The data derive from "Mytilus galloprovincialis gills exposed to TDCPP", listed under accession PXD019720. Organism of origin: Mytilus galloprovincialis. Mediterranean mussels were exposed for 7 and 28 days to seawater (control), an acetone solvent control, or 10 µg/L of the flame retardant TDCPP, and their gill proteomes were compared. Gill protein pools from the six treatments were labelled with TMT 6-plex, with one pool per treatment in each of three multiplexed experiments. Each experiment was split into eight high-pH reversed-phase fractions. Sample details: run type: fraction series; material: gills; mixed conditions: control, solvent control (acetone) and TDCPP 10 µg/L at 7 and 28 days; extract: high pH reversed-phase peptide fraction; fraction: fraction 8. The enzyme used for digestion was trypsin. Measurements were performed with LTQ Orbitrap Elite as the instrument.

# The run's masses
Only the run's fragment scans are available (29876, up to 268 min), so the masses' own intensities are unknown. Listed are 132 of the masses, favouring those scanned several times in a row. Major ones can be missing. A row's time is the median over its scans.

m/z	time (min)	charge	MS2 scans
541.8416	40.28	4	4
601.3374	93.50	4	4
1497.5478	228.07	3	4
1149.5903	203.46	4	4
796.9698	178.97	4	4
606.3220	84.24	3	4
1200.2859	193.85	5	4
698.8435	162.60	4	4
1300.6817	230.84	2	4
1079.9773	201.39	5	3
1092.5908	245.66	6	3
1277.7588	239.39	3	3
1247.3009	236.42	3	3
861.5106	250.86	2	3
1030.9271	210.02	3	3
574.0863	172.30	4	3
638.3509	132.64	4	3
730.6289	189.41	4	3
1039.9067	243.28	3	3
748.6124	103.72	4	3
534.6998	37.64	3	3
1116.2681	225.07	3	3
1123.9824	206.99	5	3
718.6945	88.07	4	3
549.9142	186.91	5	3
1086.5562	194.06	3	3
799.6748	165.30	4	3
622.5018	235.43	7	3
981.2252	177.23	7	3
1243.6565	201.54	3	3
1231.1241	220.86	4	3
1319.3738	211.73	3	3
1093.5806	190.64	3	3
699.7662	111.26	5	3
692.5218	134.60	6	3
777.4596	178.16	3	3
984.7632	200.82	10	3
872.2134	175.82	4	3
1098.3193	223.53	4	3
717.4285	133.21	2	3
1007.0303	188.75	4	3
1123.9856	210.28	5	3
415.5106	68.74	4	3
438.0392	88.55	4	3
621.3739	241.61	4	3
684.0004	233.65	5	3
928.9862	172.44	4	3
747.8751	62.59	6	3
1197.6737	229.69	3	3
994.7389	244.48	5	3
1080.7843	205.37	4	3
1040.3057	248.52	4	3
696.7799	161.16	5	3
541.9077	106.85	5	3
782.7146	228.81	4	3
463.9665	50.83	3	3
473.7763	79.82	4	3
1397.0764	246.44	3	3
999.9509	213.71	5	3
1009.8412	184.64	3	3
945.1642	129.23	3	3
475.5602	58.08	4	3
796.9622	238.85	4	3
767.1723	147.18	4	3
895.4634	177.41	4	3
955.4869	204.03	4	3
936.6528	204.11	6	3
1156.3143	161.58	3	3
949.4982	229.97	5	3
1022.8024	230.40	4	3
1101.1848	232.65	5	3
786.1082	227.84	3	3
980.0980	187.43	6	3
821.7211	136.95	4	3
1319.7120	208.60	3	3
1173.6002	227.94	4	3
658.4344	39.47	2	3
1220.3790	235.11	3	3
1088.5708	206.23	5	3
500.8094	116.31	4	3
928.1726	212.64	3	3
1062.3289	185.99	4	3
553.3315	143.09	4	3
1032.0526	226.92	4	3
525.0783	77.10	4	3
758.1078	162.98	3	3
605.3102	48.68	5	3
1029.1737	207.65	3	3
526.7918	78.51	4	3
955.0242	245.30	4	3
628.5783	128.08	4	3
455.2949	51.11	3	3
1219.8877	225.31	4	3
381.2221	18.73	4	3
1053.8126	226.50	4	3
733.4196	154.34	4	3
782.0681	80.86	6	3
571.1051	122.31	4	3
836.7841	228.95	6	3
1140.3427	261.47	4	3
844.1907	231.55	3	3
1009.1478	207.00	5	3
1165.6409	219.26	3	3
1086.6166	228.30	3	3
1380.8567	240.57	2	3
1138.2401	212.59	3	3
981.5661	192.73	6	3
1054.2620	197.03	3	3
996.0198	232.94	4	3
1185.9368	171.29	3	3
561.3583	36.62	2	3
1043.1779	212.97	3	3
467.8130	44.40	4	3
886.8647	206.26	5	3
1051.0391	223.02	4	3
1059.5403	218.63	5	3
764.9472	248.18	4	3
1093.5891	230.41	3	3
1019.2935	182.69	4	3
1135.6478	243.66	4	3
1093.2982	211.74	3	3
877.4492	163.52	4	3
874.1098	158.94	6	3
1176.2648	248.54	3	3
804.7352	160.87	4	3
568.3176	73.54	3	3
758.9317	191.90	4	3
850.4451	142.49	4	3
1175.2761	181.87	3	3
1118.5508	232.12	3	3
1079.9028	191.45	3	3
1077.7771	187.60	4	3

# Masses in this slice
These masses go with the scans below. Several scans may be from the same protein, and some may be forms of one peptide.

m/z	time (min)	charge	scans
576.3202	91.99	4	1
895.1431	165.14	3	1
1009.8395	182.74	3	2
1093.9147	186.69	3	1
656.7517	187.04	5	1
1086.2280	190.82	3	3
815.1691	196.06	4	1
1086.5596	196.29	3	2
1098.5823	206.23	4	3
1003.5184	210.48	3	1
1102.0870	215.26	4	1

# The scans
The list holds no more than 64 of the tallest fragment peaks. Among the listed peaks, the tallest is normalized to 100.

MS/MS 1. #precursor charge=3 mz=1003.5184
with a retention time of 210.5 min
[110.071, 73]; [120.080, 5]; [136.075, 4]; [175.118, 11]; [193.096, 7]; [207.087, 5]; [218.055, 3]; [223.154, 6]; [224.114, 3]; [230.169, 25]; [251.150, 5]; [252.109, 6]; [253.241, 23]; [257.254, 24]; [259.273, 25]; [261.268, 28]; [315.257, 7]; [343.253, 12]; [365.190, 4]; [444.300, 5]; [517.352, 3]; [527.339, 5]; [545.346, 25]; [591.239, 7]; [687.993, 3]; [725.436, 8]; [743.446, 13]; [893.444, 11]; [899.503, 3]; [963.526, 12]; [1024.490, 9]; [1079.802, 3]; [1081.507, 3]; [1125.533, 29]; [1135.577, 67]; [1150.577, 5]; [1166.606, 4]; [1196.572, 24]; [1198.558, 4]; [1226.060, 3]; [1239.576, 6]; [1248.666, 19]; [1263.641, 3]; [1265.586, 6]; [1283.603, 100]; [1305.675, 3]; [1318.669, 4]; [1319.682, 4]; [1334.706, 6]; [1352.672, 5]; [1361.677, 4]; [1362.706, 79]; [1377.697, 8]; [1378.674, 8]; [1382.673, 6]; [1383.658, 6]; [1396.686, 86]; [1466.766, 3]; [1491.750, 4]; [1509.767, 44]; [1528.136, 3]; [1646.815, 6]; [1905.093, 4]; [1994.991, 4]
Proposed sequence: (+229.16)-LTTPTYGD(+57.02)LNHLISATMSGVTTC(+57.02)LR (prob. 0.75)
Protein: a variant or close relative of Tubulin beta chain (MGAL_10B065237, A0A8B6EYF6), if the peptide is right
Peak identities:
imm. H	110.071
imm. Y	136.075
y_1	175.118
int. HL-28	223.154
int. NH-28	224.114
whole tag	230.169
int. HL	251.150
int. NH	252.109
a_1	315.257
b_1	343.253
int. LNH	365.190
b_2	444.300
a_3	517.352
b_3-18	527.339
b_3	545.346
int. PTYGD(+57.02)	591.239
b_5-18	725.436
b_5	743.446
y_8	893.444
b_7	963.526
y_9	1024.490
y_10	1125.533
b_8	1135.577
y_11	1196.572
b_9	1248.666
y_12-18	1265.586
y_12	1283.603
a_10	1334.706
b_10	1362.706
y_13-18	1378.674
y_13	1396.686
y_14-18	1491.750
y_14	1509.767
y_15	1646.815

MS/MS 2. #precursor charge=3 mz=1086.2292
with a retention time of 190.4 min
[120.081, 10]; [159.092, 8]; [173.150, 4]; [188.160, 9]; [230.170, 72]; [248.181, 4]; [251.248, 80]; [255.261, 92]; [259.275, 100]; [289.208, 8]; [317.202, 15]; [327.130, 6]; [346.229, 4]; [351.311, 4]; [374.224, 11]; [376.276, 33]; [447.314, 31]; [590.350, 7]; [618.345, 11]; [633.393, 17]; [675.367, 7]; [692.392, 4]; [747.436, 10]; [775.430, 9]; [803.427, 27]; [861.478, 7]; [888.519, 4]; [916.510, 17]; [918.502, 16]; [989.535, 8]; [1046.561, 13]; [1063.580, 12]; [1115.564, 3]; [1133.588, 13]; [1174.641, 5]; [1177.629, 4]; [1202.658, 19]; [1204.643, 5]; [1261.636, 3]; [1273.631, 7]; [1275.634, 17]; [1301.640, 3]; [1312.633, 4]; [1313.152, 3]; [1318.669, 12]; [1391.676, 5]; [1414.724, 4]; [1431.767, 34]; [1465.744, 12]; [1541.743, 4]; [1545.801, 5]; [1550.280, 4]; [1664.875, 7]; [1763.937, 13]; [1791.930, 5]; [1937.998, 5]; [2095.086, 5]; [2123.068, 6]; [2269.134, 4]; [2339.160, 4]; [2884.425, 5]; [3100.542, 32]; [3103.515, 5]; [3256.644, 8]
Proposed sequence: (+229.16)-SGPFGQLFRPDNFVFGQSGAGNNWAK(+229.16) (prob. 0.50); (+229.16)-SGPFGQIFRPDNFVFGQSGAGNNWAK(+229.16) (prob. 0.50)
Mass alone cannot separate the I and L versions.
Protein: Tubulin beta chain (MGAL_10B065237, A0A8B6EYF6)
Peak identities (best match):
imm. F	120.081
imm. W	159.092
whole tag	230.170
a_1	289.208
b_1	317.202
int. PDN	327.130
a_2	346.229
b_2	374.224
y_1	376.276
y_2	447.314
a_4	590.350
b_4	618.345
y_3	633.393
b_5	675.367
y_4	747.436
a_6	775.430
b_6	803.427
y_5	861.478
a_7	888.519
b_7	916.510
y_6	918.502
y_7	989.535
y_8	1046.561
b_8	1063.580
y_9	1133.588
b_9-17	1202.658
y_11-17	1301.640
y_11	1318.669
b_11-17	1414.724
b_11	1431.767
y_12	1465.744
b_12	1545.801
a_14	1763.937
b_14	1791.930
b_20	2339.160

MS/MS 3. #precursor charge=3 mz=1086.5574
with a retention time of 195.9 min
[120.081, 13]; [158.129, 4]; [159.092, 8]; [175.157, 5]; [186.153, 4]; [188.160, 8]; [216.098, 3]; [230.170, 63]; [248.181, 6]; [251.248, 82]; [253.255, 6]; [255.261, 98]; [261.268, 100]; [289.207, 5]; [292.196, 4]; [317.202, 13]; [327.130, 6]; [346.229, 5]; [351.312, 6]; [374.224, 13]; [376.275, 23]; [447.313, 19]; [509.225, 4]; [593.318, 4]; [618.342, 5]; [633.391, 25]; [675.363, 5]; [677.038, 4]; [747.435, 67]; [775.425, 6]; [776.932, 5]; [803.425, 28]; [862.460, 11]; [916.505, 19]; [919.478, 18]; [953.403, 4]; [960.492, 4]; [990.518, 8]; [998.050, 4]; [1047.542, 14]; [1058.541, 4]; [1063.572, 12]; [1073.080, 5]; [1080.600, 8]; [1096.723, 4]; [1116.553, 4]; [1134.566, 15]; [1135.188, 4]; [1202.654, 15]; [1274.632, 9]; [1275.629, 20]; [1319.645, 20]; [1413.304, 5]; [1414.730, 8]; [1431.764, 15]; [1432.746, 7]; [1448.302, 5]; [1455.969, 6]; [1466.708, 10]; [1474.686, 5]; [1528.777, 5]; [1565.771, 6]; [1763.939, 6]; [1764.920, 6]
Proposed sequence: (+229.16)-SGPFGQLFRPDNFVFGQSGAGN(+0.98)NWAK(+229.16) (prob. 0.50); (+229.16)-SGPFGQIFRPDNFVFGQSGAGN(+0.98)NWAK(+229.16) (prob. 0.50)
Mass alone cannot separate the I and L versions.
Protein: Tubulin beta chain (MGAL_10B065237, A0A8B6EYF6)
Peak identities (best match):
imm. F	120.081
imm. W	159.092
int. QS	216.098
whole tag	230.170
a_1	289.207
b_1	317.202
int. PDN	327.130
a_2	346.229
b_2	374.224
y_1	376.275
y_2	447.313
b_4	618.342
y_3	633.391
b_5	675.363
y_4	747.435
a_6	775.425
b_6	803.425
y_5	862.460
b_7	916.505
y_6	919.478
y_7	990.518
y_8	1047.542
b_8	1063.572
y_9-18	1116.553
y_9	1134.566
b_9-17	1202.654
y_11	1319.645
b_11-17	1414.730
b_11	1431.764
y_12	1466.708
b_12-17	1528.777
y_13	1565.771

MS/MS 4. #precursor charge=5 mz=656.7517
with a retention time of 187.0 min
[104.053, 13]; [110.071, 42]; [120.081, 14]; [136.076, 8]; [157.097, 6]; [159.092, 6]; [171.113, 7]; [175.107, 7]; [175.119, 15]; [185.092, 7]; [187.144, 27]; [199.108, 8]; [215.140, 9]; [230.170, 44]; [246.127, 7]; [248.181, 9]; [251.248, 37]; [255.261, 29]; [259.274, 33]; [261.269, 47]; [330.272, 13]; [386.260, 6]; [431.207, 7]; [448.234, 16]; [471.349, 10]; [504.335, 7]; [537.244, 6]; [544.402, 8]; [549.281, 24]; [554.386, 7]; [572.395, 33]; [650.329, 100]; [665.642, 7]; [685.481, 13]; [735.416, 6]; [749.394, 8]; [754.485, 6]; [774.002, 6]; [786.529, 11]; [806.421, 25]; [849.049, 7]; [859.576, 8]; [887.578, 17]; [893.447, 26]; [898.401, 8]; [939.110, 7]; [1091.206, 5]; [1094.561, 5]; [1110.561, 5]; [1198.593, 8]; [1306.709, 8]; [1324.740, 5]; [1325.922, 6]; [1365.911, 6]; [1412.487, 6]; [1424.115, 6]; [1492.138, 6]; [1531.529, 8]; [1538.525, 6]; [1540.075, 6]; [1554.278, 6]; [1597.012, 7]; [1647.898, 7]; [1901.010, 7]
Proposed sequence: TLK(+229.16)LTTPTYGDLNHLVSATMSGVTTC(+57.02)LR (prob. 0.90)
Protein: Tubulin beta chain (MGAL_10B065237, A0A8B6EYF6)
Peak identities:
imm. M	104.053
imm. H	110.071
imm. Y	136.076
int. GV	157.097
int. TP-28	171.113
y_1	175.119
a_2	187.144
int. TP	199.108
b_2	215.140
whole tag	230.170
y_3-17	431.207
y_3	448.234
int. LK(+229.16)	471.349
a_3	544.402
y_4	549.281
b_3-18	554.386
b_3	572.395
y_5	650.329
b_4	685.481
y_6	749.394
b_5	786.529
y_7	806.421
a_6	859.576
b_6	887.578
y_8	893.447
b_23-18^2	1306.709
b_13	1647.898

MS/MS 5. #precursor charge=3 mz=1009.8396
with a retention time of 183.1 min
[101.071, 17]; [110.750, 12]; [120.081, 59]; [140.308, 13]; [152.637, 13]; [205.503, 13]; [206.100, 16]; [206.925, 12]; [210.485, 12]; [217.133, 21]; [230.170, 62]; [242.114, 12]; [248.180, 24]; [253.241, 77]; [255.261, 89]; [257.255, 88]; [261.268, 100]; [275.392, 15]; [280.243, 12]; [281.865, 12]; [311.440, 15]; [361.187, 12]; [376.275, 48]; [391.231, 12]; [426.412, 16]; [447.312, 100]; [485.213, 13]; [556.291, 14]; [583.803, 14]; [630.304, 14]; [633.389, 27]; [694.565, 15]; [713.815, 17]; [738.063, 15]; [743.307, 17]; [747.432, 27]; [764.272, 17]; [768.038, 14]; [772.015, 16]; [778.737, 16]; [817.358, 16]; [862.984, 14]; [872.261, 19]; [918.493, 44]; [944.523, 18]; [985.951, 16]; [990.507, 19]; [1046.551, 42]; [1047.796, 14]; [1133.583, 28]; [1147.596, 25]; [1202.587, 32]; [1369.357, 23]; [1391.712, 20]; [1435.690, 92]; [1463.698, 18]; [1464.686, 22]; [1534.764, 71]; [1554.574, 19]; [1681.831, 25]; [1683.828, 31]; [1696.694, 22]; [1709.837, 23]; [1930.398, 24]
Proposed sequence: SGPFGQLFRPDNFVFGQSGAGNNWAK(+229.16) (prob. 0.45); SGPFGQIFRPDNFVFGQSGAGNNWAK(+229.16) (prob. 0.45)
Mass alone cannot separate the I and L versions.
Protein: Tubulin beta chain (MGAL_10B065237, A0A8B6EYF6)
Peak identities (best match):
imm. Q	101.071
imm. F	120.081
whole tag	230.170
b_3	242.114
int. NFV	361.187
y_1	376.275
y_2	447.312
y_3	633.389
y_4	747.432
y_6	918.493
b_9	990.507
y_8	1046.551
y_9	1133.583
b_11	1202.587
b_13	1463.698
a_15	1681.831
b_15	1709.837

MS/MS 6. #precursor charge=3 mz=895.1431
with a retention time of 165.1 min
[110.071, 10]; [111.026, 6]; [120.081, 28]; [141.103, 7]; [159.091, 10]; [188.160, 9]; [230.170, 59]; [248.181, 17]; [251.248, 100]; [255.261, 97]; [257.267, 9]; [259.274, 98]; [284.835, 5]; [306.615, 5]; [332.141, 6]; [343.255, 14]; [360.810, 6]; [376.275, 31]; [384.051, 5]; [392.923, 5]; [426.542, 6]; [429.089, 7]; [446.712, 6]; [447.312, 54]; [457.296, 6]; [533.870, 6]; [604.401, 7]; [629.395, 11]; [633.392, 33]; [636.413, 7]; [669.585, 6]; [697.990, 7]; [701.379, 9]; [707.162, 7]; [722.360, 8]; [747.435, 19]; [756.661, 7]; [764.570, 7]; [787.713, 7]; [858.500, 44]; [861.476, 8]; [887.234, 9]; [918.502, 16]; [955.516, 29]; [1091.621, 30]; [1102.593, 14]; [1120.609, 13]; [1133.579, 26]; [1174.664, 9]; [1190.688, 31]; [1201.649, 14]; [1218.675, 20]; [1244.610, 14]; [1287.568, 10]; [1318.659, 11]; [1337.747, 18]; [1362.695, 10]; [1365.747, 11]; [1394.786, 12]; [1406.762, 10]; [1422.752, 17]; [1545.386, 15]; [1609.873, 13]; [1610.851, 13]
Proposed sequence: (+229.16)-LFRPDNFVFGQSGAGNNWAK(+229.16) (prob. 0.50); (+229.16)-IFRPDNFVFGQSGAGNNWAK(+229.16) (prob. 0.50)
Mass alone cannot separate the I and L versions.
Protein: Tubulin beta chain (MGAL_10B065237, A0A8B6EYF6)
Peak identities (best match):
imm. F	120.081
imm. W	159.091
whole tag	230.170
b_1	343.255
y_1	376.275
y_2	447.312
b_3-17	629.395
y_3	633.392
y_4	747.435
b_5	858.500
y_5	861.476
y_6	918.502
b_6-17	955.516
b_7-17	1102.593
y_9	1133.579
a_8	1190.688
b_8-17	1201.649
b_8	1218.675
y_10-17	1244.610
y_11	1318.659
a_9	1337.747
b_9	1365.747
b_10	1422.752

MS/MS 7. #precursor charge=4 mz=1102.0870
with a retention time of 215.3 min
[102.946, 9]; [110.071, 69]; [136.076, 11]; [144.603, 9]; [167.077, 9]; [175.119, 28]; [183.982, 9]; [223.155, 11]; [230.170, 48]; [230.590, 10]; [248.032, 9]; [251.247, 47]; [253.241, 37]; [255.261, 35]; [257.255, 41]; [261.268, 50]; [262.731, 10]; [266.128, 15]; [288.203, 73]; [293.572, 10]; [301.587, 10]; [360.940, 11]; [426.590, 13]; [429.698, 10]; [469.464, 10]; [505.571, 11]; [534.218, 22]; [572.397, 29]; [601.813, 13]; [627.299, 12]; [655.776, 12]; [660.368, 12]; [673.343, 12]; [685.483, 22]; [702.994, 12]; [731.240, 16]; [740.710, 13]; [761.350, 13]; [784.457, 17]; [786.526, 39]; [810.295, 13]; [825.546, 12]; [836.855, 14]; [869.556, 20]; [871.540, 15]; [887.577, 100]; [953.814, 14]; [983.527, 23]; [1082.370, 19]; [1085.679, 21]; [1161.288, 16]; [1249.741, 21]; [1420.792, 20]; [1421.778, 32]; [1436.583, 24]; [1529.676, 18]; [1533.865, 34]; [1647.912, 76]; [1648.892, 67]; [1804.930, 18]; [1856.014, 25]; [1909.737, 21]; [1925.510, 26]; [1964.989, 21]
Proposed sequence: TLK(+229.16)LTTPTYGDLNHLISATMSGVTTC(+57.02)LRFPGQLNADLR (prob. 0.90)
Protein: a variant or close relative of Tubulin beta chain (MGAL_10B065237, A0A8B6EYF6)
Peak identities:
imm. H	110.071
imm. Y	136.076
y_2^2	144.603
y_1	175.119
whole tag	230.170
y_2	288.203
int. PTYGD	534.218
b_3	572.397
b_4	685.483
b_5	786.526
b_6-18	869.556
b_6	887.577
y_9	983.527
b_8	1085.679
b_11	1420.792
b_12	1533.865
b_13	1647.912

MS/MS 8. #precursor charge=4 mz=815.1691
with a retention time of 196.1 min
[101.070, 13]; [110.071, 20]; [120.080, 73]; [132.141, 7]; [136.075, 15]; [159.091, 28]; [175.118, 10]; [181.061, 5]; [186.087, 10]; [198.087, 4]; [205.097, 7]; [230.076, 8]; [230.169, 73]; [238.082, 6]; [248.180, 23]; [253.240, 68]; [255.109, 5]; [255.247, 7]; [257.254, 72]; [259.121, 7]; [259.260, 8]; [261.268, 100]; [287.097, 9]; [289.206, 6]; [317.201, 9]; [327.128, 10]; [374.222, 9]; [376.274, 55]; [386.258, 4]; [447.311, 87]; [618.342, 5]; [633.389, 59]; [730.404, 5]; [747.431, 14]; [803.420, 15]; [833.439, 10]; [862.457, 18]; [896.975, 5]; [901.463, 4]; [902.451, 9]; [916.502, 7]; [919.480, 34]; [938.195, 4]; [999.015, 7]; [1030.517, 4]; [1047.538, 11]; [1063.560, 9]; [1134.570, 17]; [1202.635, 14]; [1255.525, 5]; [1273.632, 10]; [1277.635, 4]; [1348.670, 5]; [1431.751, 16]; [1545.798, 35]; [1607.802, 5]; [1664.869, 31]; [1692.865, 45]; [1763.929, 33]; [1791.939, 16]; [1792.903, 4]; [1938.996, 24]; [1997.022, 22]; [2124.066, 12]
Proposed sequence: (+229.16)-SGPFGQLFRPDNFVFGQSGAGN(+0.98)NWAK(+229.16) (prob. 0.50); (+229.16)-SGPFGQIFRPDNFVFGQSGAGN(+0.98)NWAK(+229.16) (prob. 0.50)
Mass alone cannot separate the I and L versions.
Protein: Tubulin beta chain (MGAL_10B065237, A0A8B6EYF6)
Peak identities (best match):
imm. Q	101.070
imm. F	120.080
imm. W	159.091
int. GQ	186.087
int. FG	205.097
int. DN	230.076
whole tag	230.169
int. GN(+0.98)N	287.097
a_1	289.206
b_1	317.201
int. PDN	327.128
b_2	374.222
y_1	376.274
y_2	447.311
b_4	618.342
y_3	633.389
y_4-17	730.404
y_4	747.431
b_6	803.420
y_5	862.457
y_6-17	902.451
b_7	916.502
y_6	919.480
y_8-17	1030.517
y_8	1047.538
y_9	1134.570
b_11	1431.751
b_12	1545.798
a_13	1664.869
b_13	1692.865
a_14	1763.929
b_14	1791.939
b_15	1938.996
b_17	2124.066

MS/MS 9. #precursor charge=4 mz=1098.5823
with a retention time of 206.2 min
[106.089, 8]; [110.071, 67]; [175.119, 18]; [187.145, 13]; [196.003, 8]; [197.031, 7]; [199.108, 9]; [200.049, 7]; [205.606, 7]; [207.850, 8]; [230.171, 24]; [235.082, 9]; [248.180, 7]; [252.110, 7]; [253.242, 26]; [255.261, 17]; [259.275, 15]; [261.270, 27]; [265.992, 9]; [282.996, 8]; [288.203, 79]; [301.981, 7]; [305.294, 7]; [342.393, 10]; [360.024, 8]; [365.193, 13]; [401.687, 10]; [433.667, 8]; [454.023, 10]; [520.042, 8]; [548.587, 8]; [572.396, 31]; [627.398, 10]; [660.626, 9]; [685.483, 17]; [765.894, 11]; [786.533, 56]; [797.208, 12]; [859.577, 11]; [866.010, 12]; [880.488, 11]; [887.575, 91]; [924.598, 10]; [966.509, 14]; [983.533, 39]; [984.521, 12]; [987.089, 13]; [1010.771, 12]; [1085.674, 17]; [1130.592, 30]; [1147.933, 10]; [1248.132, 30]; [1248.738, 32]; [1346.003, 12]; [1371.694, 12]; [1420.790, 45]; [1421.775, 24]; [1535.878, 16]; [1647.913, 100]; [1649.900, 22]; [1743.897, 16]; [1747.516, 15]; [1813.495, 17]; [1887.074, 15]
Compared with scan 4, this peptide measures about 1111.58 Da heavier. The peaks in common include that scan's b_3, b_4, b_5, b_6, b_13 and y_1.
Proposed sequence: TLK(+229.16)LTTPTYGDLNHLVSATMSGVTTC(+57.02)LRFPGQLNADLR (prob. 0.90)
Protein: Tubulin beta chain (MGAL_10B065237, A0A8B6EYF6)
Peak identities:
imm. H	110.071
y_1	175.119
a_2	187.145
int. TP	199.108
whole tag	230.171
int. NH	252.110
y_2	288.203
int. LNH	365.193
b_3	572.396
b_4	685.483
b_5	786.533
a_6	859.577
b_6	887.575
y_9-17	966.509
y_9	983.533
b_8	1085.674
y_10	1130.592
b_9	1248.738
b_11	1420.790
b_13	1647.913
y_15-18	1743.897

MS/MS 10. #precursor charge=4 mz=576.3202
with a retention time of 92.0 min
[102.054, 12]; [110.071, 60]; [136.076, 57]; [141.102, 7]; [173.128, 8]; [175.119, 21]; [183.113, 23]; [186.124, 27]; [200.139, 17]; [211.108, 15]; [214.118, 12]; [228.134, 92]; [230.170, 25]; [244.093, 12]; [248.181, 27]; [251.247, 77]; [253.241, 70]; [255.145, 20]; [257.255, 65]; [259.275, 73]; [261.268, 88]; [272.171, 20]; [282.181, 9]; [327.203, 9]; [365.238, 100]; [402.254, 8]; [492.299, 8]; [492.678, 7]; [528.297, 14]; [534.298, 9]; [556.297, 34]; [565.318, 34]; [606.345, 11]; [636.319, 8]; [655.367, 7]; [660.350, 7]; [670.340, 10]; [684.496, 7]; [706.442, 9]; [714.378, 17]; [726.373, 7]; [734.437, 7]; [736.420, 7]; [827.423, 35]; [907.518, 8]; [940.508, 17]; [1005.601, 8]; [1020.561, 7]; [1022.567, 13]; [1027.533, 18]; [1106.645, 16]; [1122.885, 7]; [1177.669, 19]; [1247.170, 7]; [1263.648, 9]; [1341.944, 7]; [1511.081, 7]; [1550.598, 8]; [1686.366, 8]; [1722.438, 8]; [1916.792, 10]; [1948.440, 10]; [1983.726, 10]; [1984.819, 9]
Proposed sequence: (+229.16)-INVYYNEATGGK(+229.16)YVPR (prob. 0.90)
Protein: Tubulin beta chain (MGAL_10B065237, A0A8B6EYF6)
Peak identities:
imm. E	102.054
imm. Y	136.076
y_1	175.119
y_3^2	186.124
whole tag	230.170
y_2-17	255.145
y_2	272.171
y_4	534.298
y_7	1005.601
y_8	1106.645
y_9	1177.669

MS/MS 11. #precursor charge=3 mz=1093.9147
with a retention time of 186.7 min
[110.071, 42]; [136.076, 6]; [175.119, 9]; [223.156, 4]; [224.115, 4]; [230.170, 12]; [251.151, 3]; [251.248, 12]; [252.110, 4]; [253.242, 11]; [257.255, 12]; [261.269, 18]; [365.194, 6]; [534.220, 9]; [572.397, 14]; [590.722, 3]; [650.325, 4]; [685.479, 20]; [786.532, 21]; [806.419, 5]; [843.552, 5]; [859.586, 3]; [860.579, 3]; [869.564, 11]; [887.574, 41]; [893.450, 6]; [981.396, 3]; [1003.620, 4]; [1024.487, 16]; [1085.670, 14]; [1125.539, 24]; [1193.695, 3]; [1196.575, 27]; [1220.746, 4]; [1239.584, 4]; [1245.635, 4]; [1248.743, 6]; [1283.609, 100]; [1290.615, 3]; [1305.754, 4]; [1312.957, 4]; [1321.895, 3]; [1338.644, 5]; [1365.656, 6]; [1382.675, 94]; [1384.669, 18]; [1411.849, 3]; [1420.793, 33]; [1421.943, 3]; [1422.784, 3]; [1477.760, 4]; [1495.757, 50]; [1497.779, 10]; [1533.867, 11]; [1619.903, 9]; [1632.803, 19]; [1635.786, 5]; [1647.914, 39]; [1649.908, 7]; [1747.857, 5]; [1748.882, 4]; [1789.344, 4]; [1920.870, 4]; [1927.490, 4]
The same neutral mass as scan 4, in a different charge state and at about the same time. The peaks in common include that scan's b_4, b_5, b_6, b_13, y_1, y_5, y_7 and y_8.
Proposed sequence: TLK(+229.16)LTTPTYGDLNHLVSATMSGVTTC(+57.02)LR (prob. 0.99)
Protein: Tubulin beta chain (MGAL_10B065237, A0A8B6EYF6)
Peak identities:
imm. H	110.071
imm. Y	136.076
y_1	175.119
int. HL-28	223.156
int. NH-28	224.115
whole tag	230.170
int. HL	251.151
int. NH	252.110
int. LNH	365.194
int. PTYGD	534.220
b_3	572.397
y_5	650.325
b_4	685.479
b_5	786.532
y_7	806.419
a_6	859.586
b_6-18	869.564
b_6	887.574
y_8	893.450
y_9	1024.487
b_8	1085.670
y_10	1125.539
y_11	1196.575
a_9	1220.746
b_9	1248.743
y_12	1283.609
b_10	1305.754
y_13-17	1365.656
y_13	1382.675
b_11	1420.793
y_14-18	1477.760
y_14	1495.757
b_12	1533.867
y_15	1632.803
b_13	1647.914

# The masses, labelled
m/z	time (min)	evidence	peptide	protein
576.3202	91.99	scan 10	(+229.16)-INVYYNEATGGK(+229.16)YVPR	Tubulin beta chain (A0A8B6EYF6)
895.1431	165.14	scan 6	(+229.16)-LFRPDNFVFGQSGAGNNWAK(+229.16) (I or L uncertain)	Tubulin beta chain (A0A8B6EYF6)
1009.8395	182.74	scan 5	SGPFGQLFRPDNFVFGQSGAGNNWAK(+229.16) (I or L uncertain)	Tubulin beta chain (A0A8B6EYF6)
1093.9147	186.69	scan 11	TLK(+229.16)LTTPTYGDLNHLVSATMSGVTTC(+57.02)LR	Tubulin beta chain (A0A8B6EYF6)
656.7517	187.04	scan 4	TLK(+229.16)LTTPTYGDLNHLVSATMSGVTTC(+57.02)LR	Tubulin beta chain (A0A8B6EYF6)
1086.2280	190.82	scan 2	(+229.16)-SGPFGQLFRPDNFVFGQSGAGNNWAK(+229.16) (I or L uncertain)	Tubulin beta chain (A0A8B6EYF6)
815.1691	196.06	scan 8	(+229.16)-SGPFGQLFRPDNFVFGQSGAGN(+0.98)NWAK(+229.16) (I or L uncertain)	Tubulin beta chain (A0A8B6EYF6)
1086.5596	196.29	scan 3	(+229.16)-SGPFGQLFRPDNFVFGQSGAGN(+0.98)NWAK(+229.16) (I or L uncertain)	Tubulin beta chain (A0A8B6EYF6)
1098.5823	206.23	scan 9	TLK(+229.16)LTTPTYGDLNHLVSATMSGVTTC(+57.02)LRFPGQLNADLR	Tubulin beta chain (A0A8B6EYF6)
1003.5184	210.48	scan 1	(+229.16)-LTTPTYGD(+57.02)LNHLISATMSGVTTC(+57.02)LR (uncertain)	a variant or close relative of Tubulin beta chain (A0A8B6EYF6), if the peptide is right
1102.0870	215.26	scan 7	TLK(+229.16)LTTPTYGDLNHLISATMSGVTTC(+57.02)LRFPGQLNADLR	a variant or close relative of Tubulin beta chain (A0A8B6EYF6)

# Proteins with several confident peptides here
- Scans 2, 3, 4, 5, 6, 7, 8, 9, 10 and 11: 6 peptides of Tubulin beta chain (MGAL_10B065237, A0A8B6EYF6) or of its close relatives. Scan 1 may belong here too.